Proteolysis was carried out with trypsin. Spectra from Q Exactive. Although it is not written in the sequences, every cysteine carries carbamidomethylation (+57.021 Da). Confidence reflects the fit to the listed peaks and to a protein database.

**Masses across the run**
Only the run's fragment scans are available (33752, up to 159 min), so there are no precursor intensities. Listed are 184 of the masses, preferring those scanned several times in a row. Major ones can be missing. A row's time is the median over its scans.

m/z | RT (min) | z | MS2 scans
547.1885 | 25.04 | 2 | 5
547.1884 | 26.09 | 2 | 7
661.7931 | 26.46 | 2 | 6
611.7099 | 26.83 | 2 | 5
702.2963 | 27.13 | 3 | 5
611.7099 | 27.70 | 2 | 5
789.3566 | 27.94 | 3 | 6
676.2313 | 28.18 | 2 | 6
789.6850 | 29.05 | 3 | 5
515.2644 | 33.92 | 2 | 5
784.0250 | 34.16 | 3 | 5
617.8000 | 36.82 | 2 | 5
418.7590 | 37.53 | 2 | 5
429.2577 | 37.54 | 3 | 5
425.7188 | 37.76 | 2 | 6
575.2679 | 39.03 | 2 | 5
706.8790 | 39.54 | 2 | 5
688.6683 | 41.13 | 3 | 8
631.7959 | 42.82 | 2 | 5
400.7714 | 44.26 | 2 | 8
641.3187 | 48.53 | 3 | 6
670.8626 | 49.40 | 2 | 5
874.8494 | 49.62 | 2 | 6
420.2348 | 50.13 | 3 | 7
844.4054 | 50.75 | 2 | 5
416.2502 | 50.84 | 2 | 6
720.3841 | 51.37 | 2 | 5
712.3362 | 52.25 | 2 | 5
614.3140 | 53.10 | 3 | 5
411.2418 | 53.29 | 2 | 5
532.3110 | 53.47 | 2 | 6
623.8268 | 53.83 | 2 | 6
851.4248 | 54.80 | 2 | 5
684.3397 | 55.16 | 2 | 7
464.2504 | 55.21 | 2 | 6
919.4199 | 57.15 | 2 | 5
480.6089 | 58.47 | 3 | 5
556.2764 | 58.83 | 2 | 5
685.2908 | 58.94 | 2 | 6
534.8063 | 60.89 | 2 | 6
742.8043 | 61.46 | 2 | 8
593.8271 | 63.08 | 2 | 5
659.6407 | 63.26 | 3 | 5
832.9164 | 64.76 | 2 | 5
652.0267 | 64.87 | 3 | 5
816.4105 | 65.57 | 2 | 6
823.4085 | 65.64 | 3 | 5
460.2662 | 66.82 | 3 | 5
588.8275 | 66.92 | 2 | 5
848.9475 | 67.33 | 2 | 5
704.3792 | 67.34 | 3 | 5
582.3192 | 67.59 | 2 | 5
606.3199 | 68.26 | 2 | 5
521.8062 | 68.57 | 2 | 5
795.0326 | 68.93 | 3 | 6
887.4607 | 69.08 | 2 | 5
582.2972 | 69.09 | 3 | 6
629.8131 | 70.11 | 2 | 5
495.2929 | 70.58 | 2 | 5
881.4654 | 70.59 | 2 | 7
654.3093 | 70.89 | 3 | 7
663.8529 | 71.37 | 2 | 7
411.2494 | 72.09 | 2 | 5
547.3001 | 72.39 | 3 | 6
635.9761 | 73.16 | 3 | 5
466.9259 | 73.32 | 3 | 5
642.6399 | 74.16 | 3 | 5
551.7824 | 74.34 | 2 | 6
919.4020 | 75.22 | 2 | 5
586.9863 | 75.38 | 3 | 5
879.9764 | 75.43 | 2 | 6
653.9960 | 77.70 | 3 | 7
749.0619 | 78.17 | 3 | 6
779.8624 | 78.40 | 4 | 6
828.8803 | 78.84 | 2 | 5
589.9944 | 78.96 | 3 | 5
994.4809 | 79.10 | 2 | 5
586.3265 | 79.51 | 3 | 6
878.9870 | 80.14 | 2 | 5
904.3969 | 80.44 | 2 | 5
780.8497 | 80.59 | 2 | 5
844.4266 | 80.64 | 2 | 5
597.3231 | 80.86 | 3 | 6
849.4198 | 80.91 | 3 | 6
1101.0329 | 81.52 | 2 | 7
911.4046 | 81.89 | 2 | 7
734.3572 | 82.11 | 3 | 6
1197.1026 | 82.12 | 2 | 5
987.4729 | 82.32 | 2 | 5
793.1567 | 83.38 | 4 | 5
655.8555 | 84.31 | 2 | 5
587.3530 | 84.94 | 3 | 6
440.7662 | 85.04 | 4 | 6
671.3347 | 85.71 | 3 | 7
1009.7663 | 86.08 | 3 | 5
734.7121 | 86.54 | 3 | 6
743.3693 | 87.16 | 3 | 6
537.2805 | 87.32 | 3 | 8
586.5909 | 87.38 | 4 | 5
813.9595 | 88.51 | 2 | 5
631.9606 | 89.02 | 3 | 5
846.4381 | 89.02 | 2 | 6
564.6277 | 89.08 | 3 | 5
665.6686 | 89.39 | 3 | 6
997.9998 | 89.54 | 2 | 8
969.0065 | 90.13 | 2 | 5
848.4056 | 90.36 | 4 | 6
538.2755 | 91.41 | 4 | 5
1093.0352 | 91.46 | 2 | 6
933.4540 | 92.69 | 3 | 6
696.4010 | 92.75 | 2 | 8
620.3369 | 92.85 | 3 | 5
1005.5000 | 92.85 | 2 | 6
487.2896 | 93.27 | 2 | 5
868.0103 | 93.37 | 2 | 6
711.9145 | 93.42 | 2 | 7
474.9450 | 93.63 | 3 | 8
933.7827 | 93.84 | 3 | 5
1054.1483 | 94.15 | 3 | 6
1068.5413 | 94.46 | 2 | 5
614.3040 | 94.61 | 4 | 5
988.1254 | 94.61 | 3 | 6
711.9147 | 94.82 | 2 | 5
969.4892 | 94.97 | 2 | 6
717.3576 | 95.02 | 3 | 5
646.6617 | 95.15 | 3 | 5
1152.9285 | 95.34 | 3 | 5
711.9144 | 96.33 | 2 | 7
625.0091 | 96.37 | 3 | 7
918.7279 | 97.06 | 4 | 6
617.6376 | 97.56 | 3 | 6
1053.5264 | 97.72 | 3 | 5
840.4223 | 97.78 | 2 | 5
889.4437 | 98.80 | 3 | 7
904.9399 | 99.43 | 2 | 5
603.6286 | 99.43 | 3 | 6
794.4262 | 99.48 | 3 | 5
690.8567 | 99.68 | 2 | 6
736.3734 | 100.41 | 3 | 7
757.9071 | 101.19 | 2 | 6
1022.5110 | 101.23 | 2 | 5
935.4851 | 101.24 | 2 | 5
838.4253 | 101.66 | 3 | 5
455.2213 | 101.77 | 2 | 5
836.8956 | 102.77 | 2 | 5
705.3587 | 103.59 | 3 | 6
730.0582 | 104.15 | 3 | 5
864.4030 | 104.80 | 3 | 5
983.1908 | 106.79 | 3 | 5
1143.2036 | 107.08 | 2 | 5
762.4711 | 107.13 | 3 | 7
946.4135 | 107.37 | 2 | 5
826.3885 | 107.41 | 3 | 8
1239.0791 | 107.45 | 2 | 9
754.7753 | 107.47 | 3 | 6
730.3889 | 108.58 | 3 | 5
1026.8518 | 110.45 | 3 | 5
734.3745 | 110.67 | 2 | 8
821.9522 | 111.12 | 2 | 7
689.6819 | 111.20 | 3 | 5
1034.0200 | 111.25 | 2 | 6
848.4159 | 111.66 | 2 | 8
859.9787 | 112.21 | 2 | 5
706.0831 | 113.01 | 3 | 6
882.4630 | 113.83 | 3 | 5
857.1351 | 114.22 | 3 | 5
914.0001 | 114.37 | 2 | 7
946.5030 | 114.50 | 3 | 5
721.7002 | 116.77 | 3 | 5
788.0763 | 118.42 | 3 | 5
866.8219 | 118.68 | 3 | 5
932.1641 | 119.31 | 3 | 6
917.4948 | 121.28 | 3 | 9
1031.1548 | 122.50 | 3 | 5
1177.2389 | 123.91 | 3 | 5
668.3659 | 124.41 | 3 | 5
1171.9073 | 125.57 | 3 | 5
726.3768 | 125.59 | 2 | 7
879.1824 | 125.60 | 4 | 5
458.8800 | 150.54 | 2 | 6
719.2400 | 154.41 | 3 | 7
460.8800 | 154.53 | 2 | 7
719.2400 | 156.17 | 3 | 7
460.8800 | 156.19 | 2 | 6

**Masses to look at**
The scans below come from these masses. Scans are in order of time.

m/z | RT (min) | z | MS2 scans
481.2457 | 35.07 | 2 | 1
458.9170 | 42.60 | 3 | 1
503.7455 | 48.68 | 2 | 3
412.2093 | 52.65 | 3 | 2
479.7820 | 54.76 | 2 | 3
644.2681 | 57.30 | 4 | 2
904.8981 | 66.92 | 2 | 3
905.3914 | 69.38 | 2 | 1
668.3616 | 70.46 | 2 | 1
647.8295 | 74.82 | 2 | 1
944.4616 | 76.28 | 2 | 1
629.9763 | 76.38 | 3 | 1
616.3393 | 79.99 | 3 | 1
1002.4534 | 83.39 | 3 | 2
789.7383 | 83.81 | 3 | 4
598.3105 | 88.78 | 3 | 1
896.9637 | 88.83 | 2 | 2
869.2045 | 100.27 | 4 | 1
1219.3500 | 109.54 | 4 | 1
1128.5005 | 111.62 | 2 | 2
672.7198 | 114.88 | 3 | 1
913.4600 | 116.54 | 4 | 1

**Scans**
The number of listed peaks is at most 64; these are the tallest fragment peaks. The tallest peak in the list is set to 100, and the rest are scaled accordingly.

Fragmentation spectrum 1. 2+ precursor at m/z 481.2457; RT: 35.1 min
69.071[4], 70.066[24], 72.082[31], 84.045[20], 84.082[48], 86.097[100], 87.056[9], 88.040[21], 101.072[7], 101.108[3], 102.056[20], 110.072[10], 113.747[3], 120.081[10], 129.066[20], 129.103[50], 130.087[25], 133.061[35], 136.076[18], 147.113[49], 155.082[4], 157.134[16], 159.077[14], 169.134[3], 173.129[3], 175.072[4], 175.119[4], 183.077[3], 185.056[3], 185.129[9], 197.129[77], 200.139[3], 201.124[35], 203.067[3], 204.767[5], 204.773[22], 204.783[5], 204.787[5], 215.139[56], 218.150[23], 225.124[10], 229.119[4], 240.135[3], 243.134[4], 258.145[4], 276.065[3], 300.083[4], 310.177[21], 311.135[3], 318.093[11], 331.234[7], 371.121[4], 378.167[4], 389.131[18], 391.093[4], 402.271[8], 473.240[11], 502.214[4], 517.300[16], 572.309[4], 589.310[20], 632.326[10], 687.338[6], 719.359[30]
Assignment: EISDDAIAK (firm)
Annotation:
ion	m/z
y1	147.113
y2	218.150
y3	331.234
y4	402.271
y5	517.300
y6	632.326
y7	719.359
b2	243.134
y1-H2O	129.103
y1-NH3	130.087
y2-H2O	200.139
y2-NH3	201.124
b2-H2O	225.124
a1	102.056
a2	215.139
internal SDD-H2O	300.083
internal SDD	318.093
internal SDDA	389.131
imm E-H2O	84.045
imm K-NH3	84.082
imm L/I	86.097
imm D	88.040
imm K	101.108

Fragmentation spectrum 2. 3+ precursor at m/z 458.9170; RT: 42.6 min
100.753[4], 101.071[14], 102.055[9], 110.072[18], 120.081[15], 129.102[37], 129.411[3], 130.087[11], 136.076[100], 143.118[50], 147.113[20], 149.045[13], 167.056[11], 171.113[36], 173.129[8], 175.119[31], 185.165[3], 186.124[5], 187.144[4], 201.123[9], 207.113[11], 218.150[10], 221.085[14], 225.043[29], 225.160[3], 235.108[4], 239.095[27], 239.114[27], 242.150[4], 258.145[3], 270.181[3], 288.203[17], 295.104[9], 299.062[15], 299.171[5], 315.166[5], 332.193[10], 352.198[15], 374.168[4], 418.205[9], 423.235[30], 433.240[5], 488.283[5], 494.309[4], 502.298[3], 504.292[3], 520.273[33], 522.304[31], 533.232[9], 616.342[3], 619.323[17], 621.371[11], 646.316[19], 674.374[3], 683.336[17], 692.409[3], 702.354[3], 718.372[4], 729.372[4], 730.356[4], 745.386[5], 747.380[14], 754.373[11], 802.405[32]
Assignment: not identified

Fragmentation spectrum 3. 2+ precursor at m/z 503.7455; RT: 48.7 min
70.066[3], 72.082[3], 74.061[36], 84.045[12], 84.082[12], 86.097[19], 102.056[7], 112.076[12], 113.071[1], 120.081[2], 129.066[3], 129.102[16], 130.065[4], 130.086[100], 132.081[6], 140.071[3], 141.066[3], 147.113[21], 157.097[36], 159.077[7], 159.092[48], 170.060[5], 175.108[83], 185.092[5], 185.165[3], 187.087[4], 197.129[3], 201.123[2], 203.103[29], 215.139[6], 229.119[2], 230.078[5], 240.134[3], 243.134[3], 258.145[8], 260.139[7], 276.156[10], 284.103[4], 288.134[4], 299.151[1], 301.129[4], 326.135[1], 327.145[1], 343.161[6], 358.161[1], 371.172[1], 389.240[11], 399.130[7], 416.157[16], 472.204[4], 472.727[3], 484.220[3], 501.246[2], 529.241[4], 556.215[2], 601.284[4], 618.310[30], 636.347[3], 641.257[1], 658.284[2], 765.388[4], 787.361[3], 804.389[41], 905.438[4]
Assignment: TTWNDLEK (good)
Annotation:
ion	m/z
y1	147.113
y2	276.156
y3	389.240
y5	618.310
y6	804.389
y7	905.438
b2	203.103
y1-H2O	129.102
y1-NH3	130.086
y2-H2O	258.145
y5-NH3	601.284
y6-NH3	787.361
b2-H2O	185.092
b3-H2O	371.172
a1	74.061
a2	175.108
internal DL-CO	201.123
internal LE-CO	215.139
internal DL	229.119
internal ND	230.078
internal LE	243.134
internal TW-CO	260.139
internal TW	288.134
internal WN	301.129
internal NDL	343.161
internal DLE	358.161
internal WND	416.157
internal NDLE	472.204
internal WNDL	529.241
imm E-H2O	84.045
imm K-NH3	84.082
imm L/I	86.097
imm E	102.056
imm W	159.092

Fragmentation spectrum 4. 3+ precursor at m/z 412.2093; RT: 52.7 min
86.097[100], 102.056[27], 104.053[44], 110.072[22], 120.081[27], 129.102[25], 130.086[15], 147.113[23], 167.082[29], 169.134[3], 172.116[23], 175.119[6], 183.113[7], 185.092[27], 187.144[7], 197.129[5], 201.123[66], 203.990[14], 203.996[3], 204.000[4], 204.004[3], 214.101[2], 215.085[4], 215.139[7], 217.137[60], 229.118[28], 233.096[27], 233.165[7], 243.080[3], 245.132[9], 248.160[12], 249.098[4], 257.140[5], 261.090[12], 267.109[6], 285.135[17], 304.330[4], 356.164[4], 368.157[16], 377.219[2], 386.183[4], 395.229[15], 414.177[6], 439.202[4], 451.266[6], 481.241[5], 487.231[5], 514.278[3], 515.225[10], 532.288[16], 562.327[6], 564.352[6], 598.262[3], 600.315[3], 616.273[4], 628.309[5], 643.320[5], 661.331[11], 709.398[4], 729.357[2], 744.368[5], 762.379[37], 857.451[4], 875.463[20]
Assignment: VEMLTEHFTK (firm)
Annotation:
ion	m/z
y1	147.113
y2	248.160
y3	395.229
y4	532.288
y5	661.331
y6	762.379
y7	875.463
b2	229.118
y1-H2O	129.102
y1-NH3	130.086
y3-H2O	377.219
y4-H2O	514.278
y5-H2O	643.320
y6-H2O	744.368
y7-H2O	857.451
a2	201.123
internal LT-CO	187.144
internal LT-H2O	197.129
internal LT	215.139
internal ML-CO	217.137
internal EM-CO	233.096
internal EM-H2O	243.080
internal ML	245.132
internal EH-H2O	249.098
internal HF-CO	257.140
internal EM	261.090
internal EH	267.109
internal HF	285.135
internal TEH	368.157
internal HFT	386.183
internal EHF	414.177
internal LTEH	481.241
internal TEHF	515.225
imm L/I	86.097
imm E	102.056
imm M	104.053
imm H	110.072
imm F	120.081

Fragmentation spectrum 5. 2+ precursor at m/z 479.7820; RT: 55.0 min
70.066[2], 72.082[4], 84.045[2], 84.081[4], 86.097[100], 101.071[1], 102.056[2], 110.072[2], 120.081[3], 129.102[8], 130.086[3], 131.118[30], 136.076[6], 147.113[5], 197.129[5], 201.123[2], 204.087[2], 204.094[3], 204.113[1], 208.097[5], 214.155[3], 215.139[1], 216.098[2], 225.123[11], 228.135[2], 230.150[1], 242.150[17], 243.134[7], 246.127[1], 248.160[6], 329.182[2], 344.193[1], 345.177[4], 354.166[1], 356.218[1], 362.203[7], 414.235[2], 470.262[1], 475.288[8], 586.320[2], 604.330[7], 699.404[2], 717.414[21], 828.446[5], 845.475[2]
Assignment: LQLELNTK (firm)
Annotation:
ion	m/z
y1	147.113
y2	248.160
y3	362.203
y4	475.288
y5	604.330
y6	717.414
y7	845.475
b2	242.150
y1-H2O	129.102
y1-NH3	130.086
y2-H2O	230.150
y3-H2O	344.193
y3-NH3	345.177
y5-H2O	586.320
y6-H2O	699.404
y7-NH3	828.446
y7-H2O 2+	414.235
b2-NH3	225.123
a2	214.155
internal LE-CO	215.139
internal NT	216.098
internal LN	228.135
internal LE	243.134
internal LNT	329.182
internal LEL	356.218
internal LELN	470.262
imm E-H2O	84.045
imm K-NH3	84.081
imm L/I	86.097
imm Q	101.071
imm E	102.056

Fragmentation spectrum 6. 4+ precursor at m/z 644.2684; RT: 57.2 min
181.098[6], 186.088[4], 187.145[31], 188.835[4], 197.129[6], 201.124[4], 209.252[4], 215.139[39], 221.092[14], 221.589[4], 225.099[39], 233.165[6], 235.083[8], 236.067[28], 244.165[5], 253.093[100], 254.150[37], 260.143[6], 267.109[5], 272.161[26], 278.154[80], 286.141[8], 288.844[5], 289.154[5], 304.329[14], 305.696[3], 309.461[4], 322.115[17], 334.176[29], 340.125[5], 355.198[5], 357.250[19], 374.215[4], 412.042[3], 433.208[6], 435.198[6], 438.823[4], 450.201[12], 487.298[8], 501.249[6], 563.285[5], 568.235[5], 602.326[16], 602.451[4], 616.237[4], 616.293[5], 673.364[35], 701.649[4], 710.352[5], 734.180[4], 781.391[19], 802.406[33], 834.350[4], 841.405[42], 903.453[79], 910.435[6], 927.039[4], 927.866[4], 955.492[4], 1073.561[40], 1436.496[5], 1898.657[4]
Assignment: DHSIDGEHNDEYDHEAFLGDMK (good)
Annotation:
ion	m/z
y2	278.154
y4	450.201
y5	563.285
y6	710.352
y7	781.391
y8	910.435
b2	253.093
b3	340.125
b5	568.235
y2-H2O	260.143
b2-H2O	235.083
b3-H2O	322.115
b4-H2O	435.198
b11-H2O 2+	616.237
a2	225.099
internal IDG	286.141
internal FLGD	433.208

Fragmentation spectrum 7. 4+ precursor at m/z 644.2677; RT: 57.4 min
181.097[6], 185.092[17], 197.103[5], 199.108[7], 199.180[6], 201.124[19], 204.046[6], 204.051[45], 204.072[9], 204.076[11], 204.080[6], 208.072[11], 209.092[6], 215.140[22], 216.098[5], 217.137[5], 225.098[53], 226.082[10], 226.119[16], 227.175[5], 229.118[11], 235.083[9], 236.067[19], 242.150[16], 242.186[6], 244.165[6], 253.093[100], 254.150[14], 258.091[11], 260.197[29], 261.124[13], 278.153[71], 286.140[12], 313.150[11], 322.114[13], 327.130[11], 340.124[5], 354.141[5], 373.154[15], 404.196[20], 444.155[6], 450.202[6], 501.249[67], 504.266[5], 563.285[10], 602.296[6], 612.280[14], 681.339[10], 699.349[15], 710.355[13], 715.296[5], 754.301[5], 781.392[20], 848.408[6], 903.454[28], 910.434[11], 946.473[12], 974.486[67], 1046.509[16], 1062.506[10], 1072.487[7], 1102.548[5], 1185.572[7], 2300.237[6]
Same precursor as scan 6 and at about the same time. Recurring here: that scan's b2, b3, y2, y4, y5, y6, y7 and y8.
Assignment: DHSIDGEHNDEYDHEAFLGDMK (good)
Annotation:
ion	m/z
y2	278.153
y4	450.202
y5	563.285
y6	710.355
y7	781.392
y8	910.434
b2	253.093
b3	340.124
b7	754.301
y2-NH3	261.124
b2-H2O	235.083
b3-H2O	322.114
a2	225.098
internal IDG	286.140

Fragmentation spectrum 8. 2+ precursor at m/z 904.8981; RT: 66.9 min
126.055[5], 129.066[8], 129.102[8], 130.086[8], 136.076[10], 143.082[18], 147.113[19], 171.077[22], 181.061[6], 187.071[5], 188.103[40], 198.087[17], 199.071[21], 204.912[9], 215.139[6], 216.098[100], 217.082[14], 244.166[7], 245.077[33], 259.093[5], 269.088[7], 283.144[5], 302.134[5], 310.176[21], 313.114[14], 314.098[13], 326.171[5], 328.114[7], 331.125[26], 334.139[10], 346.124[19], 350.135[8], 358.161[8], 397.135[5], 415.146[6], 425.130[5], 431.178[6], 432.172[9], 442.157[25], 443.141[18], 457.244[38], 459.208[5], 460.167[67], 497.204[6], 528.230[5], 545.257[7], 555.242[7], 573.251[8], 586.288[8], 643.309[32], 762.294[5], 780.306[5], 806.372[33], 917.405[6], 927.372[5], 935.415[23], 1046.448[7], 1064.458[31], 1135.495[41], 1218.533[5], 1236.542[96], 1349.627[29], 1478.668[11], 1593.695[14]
Assignment: NTDEITAEEYGEFYK (firm)
Annotation:
ion	m/z
y1	147.113
y2	310.176
y3	457.244
y4	586.288
y5	643.309
y6	806.372
y7	935.415
y8	1064.458
y9	1135.495
y10	1236.542
y11	1349.627
y12	1478.668
y13	1593.695
b2	216.098
b3	331.125
b4	460.167
b5	573.251
y1-H2O	129.102
y1-NH3	130.086
y7-H2O	917.405
y7-H2O 2+	459.208
y8-H2O	1046.448
y10-H2O	1218.533
b2-H2O	198.087
b2-NH3	199.071
b3-H2O	313.114
b3-NH3	314.098
b4-H2O	442.157
b4-NH3	443.141
b5-H2O	555.242
a2	188.103
a4	432.172
a5	545.257
internal GE	187.071
internal IT	215.139
internal TD	217.082
internal DE	245.077
internal EE	259.093
internal TAE	302.134
internal TDE-H2O	328.114
internal GEF	334.139
internal TDE	346.124
internal EYG	350.135
internal DEI	358.161
internal TAEE	431.178
internal YGEF	497.204
imm Y	136.076

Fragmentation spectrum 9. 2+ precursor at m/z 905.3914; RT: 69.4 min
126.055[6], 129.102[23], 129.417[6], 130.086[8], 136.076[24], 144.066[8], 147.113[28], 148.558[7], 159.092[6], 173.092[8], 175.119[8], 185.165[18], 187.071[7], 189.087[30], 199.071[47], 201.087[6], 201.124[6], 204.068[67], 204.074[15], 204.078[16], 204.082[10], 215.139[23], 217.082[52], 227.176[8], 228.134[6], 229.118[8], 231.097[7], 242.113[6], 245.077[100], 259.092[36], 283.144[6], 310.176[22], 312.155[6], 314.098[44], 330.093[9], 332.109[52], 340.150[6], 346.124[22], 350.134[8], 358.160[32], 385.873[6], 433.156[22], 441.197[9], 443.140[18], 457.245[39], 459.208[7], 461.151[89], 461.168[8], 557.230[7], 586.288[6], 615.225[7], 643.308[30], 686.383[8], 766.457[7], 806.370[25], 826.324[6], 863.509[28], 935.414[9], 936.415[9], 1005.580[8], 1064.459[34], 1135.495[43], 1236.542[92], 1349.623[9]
Against scan 8, the neutral mass is about 0.99 Da heavier. Shared peaks include scan 8's y4, y5, y6, y7, y8, y9, y10 and y11. Shifted by that mass: that scan's b2 to 217.082, b3 to 332.109, b4 to 461.151.
Assignment: N(+0.98)TDEITAEEYGEFYK (firm)
Annotation:
ion	m/z
y1	147.113
y2	310.176
y3	457.245
y4	586.288
y5	643.308
y6	806.370
y7	935.414
y8	1064.459
y9	1135.495
y10	1236.542
y11	1349.623
b2	217.082
b3	332.109
b4	461.151
y1-H2O	129.102
y1-NH3	130.086
y7-H2O 2+	459.208
b2-H2O	199.071
b3-H2O	314.098
b4-H2O	443.140
a2	189.087
a4	433.156
internal TA	173.092
internal GE	187.071
internal AE	201.087
internal IT	215.139
internal EE-CO	231.097
internal DE	245.077
internal EE	259.092
internal DEI-H2O	340.150
internal TDE	346.124
internal EYG	350.134
internal DEI	358.160
imm Y	136.076
y7 13C	936.415

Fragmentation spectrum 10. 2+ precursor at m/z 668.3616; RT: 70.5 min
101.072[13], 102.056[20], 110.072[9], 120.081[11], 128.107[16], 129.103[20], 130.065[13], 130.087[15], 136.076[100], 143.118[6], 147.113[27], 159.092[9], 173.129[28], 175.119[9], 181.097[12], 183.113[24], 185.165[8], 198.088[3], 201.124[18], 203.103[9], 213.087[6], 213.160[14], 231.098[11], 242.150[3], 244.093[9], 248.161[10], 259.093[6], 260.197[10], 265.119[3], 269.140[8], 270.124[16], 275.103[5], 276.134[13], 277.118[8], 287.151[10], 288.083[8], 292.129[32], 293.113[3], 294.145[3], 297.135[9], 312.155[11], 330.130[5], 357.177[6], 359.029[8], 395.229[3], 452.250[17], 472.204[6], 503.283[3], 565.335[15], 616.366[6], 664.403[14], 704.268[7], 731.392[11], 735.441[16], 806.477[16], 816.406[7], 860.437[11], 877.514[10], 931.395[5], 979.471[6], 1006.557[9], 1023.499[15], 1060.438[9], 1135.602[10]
Assignment: VTEEAAAVLGFTK (firm)
Annotation:
ion	m/z
y1	147.113
y2	248.161
y3	395.229
y4	452.250
y5	565.335
y6	664.403
y7	735.441
y8	806.477
y9	877.514
y10	1006.557
y11	1135.602
b2	201.124
y1-H2O	129.103
y1-NH3	130.087
b2-H2O	183.113
b3-H2O	312.155
a2	173.129
internal AAV	242.150
internal EEA	330.130
imm E	102.056
imm F	120.081
Probable co-eluting peptide: QWYEDLNEIK/2 at m/z 669.32, with y2 260.197, y4 503.283, y5 616.366, y6 731.392, y7 860.437, y8 1023.499

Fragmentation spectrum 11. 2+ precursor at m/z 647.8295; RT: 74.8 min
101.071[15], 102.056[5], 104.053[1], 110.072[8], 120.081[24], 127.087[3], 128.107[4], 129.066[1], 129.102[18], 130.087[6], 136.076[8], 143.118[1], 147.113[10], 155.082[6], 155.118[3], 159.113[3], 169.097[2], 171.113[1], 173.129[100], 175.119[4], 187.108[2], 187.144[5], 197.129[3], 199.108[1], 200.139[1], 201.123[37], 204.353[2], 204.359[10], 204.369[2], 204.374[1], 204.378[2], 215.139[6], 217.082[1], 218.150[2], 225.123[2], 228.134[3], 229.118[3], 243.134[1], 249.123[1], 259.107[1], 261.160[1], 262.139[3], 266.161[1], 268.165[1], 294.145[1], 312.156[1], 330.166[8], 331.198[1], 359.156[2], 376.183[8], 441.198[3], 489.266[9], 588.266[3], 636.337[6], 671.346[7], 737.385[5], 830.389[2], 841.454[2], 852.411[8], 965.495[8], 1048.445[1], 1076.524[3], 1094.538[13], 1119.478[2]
Assignment: TVELDTFLNDK (firm)
Annotation:
ion	m/z
y1	147.113
y2	262.139
y3	376.183
y4	489.266
y5	636.337
y6	737.385
y7	852.411
y8	965.495
y9	1094.538
b2	201.123
b3	330.166
y1-H2O	129.102
y1-NH3	130.087
y3-NH3	359.156
y9-H2O	1076.524
b3-H2O	312.156
a2	173.129
internal LN-CO	200.139
internal EL-CO	215.139
internal DT	217.082
internal EL-H2O	225.123
internal LN	228.134
internal VE	229.118
internal EL	243.134
internal TF	249.123
internal FL	261.160
imm E	102.056
imm F	120.081

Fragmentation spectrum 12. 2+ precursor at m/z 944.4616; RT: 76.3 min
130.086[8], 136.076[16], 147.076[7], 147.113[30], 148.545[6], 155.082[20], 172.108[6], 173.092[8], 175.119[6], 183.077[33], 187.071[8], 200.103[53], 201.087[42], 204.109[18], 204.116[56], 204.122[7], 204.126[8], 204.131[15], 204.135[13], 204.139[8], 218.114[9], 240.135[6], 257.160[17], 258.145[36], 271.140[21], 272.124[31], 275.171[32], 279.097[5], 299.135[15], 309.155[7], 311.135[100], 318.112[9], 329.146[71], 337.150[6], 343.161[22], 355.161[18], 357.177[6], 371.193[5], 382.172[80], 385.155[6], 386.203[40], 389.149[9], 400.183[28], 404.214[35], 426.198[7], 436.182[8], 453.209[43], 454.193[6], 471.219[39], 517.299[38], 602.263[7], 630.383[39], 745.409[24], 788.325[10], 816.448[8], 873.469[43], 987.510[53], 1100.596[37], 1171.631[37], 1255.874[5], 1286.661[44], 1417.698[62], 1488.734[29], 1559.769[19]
Assignment: EAQAAMDALNGADLLEQK (firm)
Annotation:
ion	m/z
y1	147.113
y2	275.171
y3	404.214
y4	517.299
y5	630.383
y6	745.409
y7	816.448
y8	873.469
y9	987.510
y10	1100.596
y11	1171.631
y12	1286.661
y13	1417.698
y14	1488.734
y15	1559.769
b2	201.087
b3	329.146
b4	400.183
b5	471.219
b6	602.263
b8	788.325
y1-NH3	130.086
y2-H2O	257.160
y2-NH3	258.145
y3-H2O	386.203
b2-H2O	183.077
b3-H2O	311.135
b4-H2O	382.172
b5-H2O	453.209
b5-NH3	454.193
a2	173.092
internal AQ-CO	172.108
internal DA	187.071
internal AQ	200.103
internal AQA	271.140
internal AMD	318.112
internal GADL	357.177
internal LEQ	371.193
internal AAMD	389.149

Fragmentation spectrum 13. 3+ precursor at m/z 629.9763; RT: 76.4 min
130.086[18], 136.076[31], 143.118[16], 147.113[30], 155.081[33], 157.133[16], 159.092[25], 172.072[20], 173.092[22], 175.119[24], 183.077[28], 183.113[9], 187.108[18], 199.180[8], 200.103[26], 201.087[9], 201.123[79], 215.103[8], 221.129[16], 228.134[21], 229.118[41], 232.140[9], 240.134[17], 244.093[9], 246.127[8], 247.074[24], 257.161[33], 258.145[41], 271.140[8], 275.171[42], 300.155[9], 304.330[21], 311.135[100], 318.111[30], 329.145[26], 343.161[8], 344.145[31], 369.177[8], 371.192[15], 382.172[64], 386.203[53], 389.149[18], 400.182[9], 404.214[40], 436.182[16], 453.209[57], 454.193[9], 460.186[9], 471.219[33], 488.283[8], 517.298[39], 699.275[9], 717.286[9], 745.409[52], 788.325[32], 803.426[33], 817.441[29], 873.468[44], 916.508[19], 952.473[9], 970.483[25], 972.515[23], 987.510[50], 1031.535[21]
The same neutral mass as scan 12, at another charge and at about the same time. Recurring here: scan 12's b8, y1, y2, y3, y4, y6, y8 and y9.
Assignment: EAQAAMDALNGADLLEQK (firm)
Annotation:
ion	m/z
y1	147.113
y2	275.171
y3	404.214
y4	517.298
y6	745.409
y8	873.468
y9	987.510
b2	201.087
b3	329.145
b4	400.182
b5	471.219
b7	717.286
b8	788.325
y1-NH3	130.086
y2-H2O	257.161
y2-NH3	258.145
y3-H2O	386.203
y9-NH3	970.483
b2-H2O	183.077
b3-H2O	311.135
b4-H2O	382.172
b5-H2O	453.209
b5-NH3	454.193
b7-H2O	699.275
a2	173.092
internal NG	172.072
internal AQ	200.103
internal DL-CO	201.123
internal LN	228.134
internal DL	229.118
internal GAD	244.093
internal MD	247.074
internal AQA	271.140
internal DAL	300.155
internal AMD	318.111
internal LEQ	371.192
internal AAMD	389.149

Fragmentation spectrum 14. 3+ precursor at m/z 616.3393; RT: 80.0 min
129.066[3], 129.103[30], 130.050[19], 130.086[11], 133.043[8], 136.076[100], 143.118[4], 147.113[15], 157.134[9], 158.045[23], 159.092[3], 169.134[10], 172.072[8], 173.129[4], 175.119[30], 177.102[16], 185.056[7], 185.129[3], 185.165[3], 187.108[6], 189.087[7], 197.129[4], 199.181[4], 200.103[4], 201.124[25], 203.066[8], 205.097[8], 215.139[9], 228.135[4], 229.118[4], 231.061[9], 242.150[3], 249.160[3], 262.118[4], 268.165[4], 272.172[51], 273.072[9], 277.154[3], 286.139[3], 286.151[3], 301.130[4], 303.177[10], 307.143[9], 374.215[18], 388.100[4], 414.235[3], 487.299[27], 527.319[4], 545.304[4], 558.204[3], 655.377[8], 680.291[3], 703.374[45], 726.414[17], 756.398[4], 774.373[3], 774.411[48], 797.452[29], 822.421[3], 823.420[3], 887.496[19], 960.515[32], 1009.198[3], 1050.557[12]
Assignment: KADVIQAAYLASELAQR (firm)
Annotation:
ion	m/z
y1	175.119
y2	303.177
y3	374.215
y4	487.299
y6	703.374
y7	774.411
y8	887.496
y9	1050.557
b4	414.235
b5	527.319
b6	655.377
b7	726.414
b8	797.452
b9	960.515
y2-NH3	286.151
y7-H2O	756.398
internal LA-CO	157.134
internal LA	185.129
internal QA	200.103
internal IQ	242.150
internal YL-CO	249.160
internal YL	277.154
internal ADV	286.139
imm Y	136.076

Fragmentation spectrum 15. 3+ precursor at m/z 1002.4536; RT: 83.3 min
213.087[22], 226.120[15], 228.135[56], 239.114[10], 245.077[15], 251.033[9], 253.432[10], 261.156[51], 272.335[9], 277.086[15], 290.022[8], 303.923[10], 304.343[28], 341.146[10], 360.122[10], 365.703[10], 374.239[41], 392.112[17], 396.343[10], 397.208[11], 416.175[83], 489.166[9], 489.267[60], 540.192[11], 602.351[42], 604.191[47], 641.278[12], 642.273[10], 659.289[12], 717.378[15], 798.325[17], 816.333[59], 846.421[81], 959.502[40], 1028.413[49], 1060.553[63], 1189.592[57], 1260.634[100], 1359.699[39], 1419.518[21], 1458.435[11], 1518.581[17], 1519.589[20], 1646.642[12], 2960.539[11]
Assignment: FMHPESSPDM(+15.99)EDVQVAETIEDIDLNK (firm)
Annotation:
ion	m/z
y2	261.156
y3	374.239
y4	489.267
y5	602.351
y6	717.378
y7	846.421
y8	959.502
y9	1060.553
y10	1189.592
y11	1260.634
y12	1359.699
b3	416.175
b5	642.273
b7	816.333
b9	1028.413
b12	1419.518
b13	1518.581
b14	1646.642
b7-H2O	798.325
internal PD	213.087
internal VQ	228.135
internal ED	245.077
internal M(+15.99)E	277.086
internal PDM(+15.99)	360.122
internal DM(+15.99)E	392.112
internal PDM(+15.99)E	489.166
internal PDM(+15.99)ED	604.191
b13 13C	1519.589

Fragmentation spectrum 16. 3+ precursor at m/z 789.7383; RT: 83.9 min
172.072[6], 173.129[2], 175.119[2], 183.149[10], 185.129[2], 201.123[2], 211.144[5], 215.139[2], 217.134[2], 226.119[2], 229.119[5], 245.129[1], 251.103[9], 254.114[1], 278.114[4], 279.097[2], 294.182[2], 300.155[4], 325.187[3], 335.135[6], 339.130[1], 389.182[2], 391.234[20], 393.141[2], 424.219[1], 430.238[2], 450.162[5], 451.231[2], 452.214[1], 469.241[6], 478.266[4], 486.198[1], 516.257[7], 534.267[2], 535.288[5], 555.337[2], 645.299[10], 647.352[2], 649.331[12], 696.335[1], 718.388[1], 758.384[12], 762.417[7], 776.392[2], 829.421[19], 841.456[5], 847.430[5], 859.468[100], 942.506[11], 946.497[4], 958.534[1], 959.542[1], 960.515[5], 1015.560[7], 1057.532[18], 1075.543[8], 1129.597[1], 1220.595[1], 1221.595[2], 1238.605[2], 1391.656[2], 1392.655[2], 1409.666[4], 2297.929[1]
Assignment: EPGLHELALDYNGVPLNGSPFK (firm)
Annotation:
ion	m/z
y2	294.182
y3	391.234
y4	478.266
y5	535.288
y6	649.331
y7	762.417
y8	859.468
y8 2+	430.238
y9	958.534
y10	1015.560
y11	1129.597
b5	534.267
b7	776.392
b8	847.430
b8 2+	424.219
b9	960.515
b10	1075.543
b11	1238.605
b13	1409.666
y8-H2O	841.456
b5-H2O	516.257
b6-H2O	645.299
b7-H2O	758.384
b8-H2O	829.421
b9-H2O	942.506
b10-H2O	1057.532
b11-H2O	1220.595
b13-H2O	1391.656
b13-NH3	1392.655
b13-H2O 2+	696.335
internal NG	172.072
internal PL-CO	183.149
internal LA	185.129
internal LD-CO	201.123
internal PL	211.144
internal PF-CO	217.134
internal LD	229.119
internal PF	245.129
internal DY-CO	251.103
internal YN	278.114
internal DY	279.097
internal ALD	300.155
internal PLN	325.187
internal YNG	335.135
internal GSPF	389.182
internal DYN	393.141
internal DYNG	450.162
internal HELA	451.231
internal PLNGS	469.241
internal PGLHEL	647.352
y9 13C	959.542

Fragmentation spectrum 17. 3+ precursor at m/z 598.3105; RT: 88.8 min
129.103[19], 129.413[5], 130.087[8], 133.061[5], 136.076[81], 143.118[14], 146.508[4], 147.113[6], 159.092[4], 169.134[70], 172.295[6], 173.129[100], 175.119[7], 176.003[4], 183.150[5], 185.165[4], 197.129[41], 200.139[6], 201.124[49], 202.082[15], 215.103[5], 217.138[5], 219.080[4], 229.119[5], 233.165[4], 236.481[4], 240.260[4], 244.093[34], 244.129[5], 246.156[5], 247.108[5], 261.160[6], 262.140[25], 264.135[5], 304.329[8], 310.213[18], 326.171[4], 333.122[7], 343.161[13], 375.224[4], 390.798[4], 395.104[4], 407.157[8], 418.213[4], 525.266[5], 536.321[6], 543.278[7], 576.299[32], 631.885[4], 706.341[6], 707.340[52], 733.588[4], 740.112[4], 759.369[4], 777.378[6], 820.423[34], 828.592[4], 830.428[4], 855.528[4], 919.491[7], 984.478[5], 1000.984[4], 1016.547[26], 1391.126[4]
Assignment: SLVDQYAPVIMSNIDK (firm)
Annotation:
ion	m/z
y1	147.113
y2	262.140
y3	375.224
y5	576.299
y6	707.340
y7	820.423
y8	919.491
y9	1016.547
b2	201.124
b5	543.278
b6	706.341
b7	777.378
y1-H2O	129.103
y1-NH3	130.087
y2-H2O	244.129
b5-H2O	525.266
b7-H2O	759.369
a2	173.129
internal PV-CO	169.134
internal PV	197.129
internal SN	202.082
internal VD	215.103
internal MS	219.080
internal ID	229.119
internal DQ	244.093
internal PVI	310.213
internal MSN	333.122
internal VDQ	343.161
internal DQY	407.157
imm Y	136.076

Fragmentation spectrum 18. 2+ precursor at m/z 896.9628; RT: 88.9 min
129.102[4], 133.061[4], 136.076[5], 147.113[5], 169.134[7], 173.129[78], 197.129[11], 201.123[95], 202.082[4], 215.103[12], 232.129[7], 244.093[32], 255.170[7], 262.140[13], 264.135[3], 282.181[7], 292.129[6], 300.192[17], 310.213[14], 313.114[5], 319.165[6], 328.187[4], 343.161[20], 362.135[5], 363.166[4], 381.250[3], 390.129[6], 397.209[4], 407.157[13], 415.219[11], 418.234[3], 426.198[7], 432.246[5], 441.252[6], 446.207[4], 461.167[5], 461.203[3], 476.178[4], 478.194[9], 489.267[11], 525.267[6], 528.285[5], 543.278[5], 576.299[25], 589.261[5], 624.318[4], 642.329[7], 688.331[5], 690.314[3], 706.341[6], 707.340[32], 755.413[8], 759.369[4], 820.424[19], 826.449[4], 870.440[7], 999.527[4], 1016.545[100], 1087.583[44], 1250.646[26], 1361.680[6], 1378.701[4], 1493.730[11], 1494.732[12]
Same neutral mass as scan 17, at another charge and at about the same time. The peaks in common include that scan's b5, b6, y1, y2, y5, y6, y7 and y9.
Assignment: SLVDQYAPVIMSNIDK (firm)
Annotation:
ion	m/z
y1	147.113
y2	262.140
y4	489.267
y5	576.299
y6	707.340
y7	820.424
y9	1016.545
y10	1087.583
y11	1250.646
y12	1378.701
y13	1493.730
b2	201.123
b3	300.192
b4	415.219
b5	543.278
b6	706.341
y1-H2O	129.102
y6-NH3	690.314
y9-NH3	999.527
y12-NH3	1361.680
b3-H2O	282.181
b4-H2O	397.209
b5-H2O	525.267
b6-H2O	688.331
b7-H2O	759.369
a2	173.129
internal PV-CO	169.134
internal PV	197.129
internal SN	202.082
internal VD	215.103
internal DQ	244.093
internal QY-CO	264.135
internal QY	292.129
internal PVI	310.213
internal LVD	328.187
internal VDQ	343.161
internal QYA	363.166
internal APVI	381.250
internal DQY	407.157
internal PVIM	441.252
internal IMSN	446.207
internal DQYA	478.194
internal PVIMS	528.285
internal PVIMSN	642.329
imm Y	136.076
y13 13C	1494.732

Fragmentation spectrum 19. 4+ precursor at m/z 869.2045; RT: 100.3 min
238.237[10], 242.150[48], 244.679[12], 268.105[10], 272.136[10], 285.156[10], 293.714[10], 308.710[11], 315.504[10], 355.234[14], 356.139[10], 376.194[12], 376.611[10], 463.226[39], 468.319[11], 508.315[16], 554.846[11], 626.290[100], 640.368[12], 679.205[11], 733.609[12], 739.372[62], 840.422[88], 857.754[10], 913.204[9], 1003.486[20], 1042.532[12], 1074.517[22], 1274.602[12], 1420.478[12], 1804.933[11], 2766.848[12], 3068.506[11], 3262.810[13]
Assignment: QILLGIQDLLNDPNIKDPAQAEAYTIYSSNR (good)
Annotation:
ion	m/z
y3	376.194
y4	463.226
y5	626.290
y6	739.372
y7	840.422
y8	1003.486
y9	1074.517
y11	1274.602
b2	242.150
b3	355.234
b4	468.319
y2-NH3	272.136
b5-NH3	508.315

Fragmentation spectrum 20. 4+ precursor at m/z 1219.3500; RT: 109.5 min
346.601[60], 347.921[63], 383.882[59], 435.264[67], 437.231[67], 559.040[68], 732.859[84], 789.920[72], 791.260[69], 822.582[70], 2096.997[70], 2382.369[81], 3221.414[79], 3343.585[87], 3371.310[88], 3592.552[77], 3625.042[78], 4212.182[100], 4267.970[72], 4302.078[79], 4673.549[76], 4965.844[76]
Assignment: unknown

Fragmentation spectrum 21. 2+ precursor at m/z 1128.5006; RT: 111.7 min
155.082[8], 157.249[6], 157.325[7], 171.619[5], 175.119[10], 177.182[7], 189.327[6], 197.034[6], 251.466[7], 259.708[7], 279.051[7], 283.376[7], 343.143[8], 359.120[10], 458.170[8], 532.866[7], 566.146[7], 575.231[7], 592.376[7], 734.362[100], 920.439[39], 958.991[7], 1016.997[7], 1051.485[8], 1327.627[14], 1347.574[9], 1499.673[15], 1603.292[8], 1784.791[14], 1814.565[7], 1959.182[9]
Assignment: IGGDEPGMGDYLMWPWFER (good)
Annotation:
ion	m/z
y1	175.119
y5	734.362
y6	920.439
y7	1051.485
y9	1327.627
y11	1499.673
y14	1784.791
internal PG	155.082
internal PGMG	343.143
internal GGDE	359.120
internal PGMGD	458.170

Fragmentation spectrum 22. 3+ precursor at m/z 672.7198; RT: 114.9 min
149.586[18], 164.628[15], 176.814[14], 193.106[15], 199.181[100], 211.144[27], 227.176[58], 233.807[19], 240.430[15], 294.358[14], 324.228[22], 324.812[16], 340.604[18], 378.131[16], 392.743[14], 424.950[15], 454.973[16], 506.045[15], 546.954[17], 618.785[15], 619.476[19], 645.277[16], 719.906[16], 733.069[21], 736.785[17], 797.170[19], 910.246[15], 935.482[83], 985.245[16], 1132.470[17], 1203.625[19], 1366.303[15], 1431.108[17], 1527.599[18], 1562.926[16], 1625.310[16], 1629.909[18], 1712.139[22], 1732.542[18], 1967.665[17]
Assignment: LLLEPLLAFAPNSLTFEK (tentative)
Annotation:
ion	m/z
y8	935.482
b2	227.176
a2	199.181
internal PLL	324.228

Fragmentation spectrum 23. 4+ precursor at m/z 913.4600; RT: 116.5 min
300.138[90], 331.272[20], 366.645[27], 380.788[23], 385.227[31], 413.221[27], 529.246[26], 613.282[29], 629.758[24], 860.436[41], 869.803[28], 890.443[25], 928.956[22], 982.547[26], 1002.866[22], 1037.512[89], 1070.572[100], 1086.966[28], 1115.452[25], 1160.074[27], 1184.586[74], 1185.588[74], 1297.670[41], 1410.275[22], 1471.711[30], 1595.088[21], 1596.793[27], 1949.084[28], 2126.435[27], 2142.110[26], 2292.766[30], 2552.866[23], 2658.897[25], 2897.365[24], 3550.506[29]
Assignment: not identified

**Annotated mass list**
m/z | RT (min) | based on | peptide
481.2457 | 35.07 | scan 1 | EISDDAIAK
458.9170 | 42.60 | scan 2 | unknown
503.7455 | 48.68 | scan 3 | TTWNDLEK
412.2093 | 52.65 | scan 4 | VEMLTEHFTK
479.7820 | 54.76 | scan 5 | LQLELNTK
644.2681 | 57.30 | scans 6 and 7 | DHSIDGEHNDEYDHEAFLGDMK
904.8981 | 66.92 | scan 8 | NTDEITAEEYGEFYK
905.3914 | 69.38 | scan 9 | N(+0.98)TDEITAEEYGEFYK
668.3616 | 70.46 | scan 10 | VTEEAAAVLGFTK
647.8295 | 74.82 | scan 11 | TVELDTFLNDK
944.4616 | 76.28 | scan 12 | EAQAAMDALNGADLLEQK
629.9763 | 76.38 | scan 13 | EAQAAMDALNGADLLEQK
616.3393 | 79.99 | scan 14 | KADVIQAAYLASELAQR
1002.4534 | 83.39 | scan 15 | FMHPESSPDM(+15.99)EDVQVAETIEDIDLNK
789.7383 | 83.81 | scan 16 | EPGLHELALDYNGVPLNGSPFK
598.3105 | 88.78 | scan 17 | SLVDQYAPVIMSNIDK
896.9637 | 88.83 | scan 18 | SLVDQYAPVIMSNIDK
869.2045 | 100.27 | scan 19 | QILLGIQDLLNDPNIKDPAQAEAYTIYSSNR
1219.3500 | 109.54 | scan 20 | unknown
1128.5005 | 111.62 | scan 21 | IGGDEPGMGDYLMWPWFER
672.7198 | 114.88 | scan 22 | LLLEPLLAFAPNSLTFEK (uncertain)
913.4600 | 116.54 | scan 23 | unknown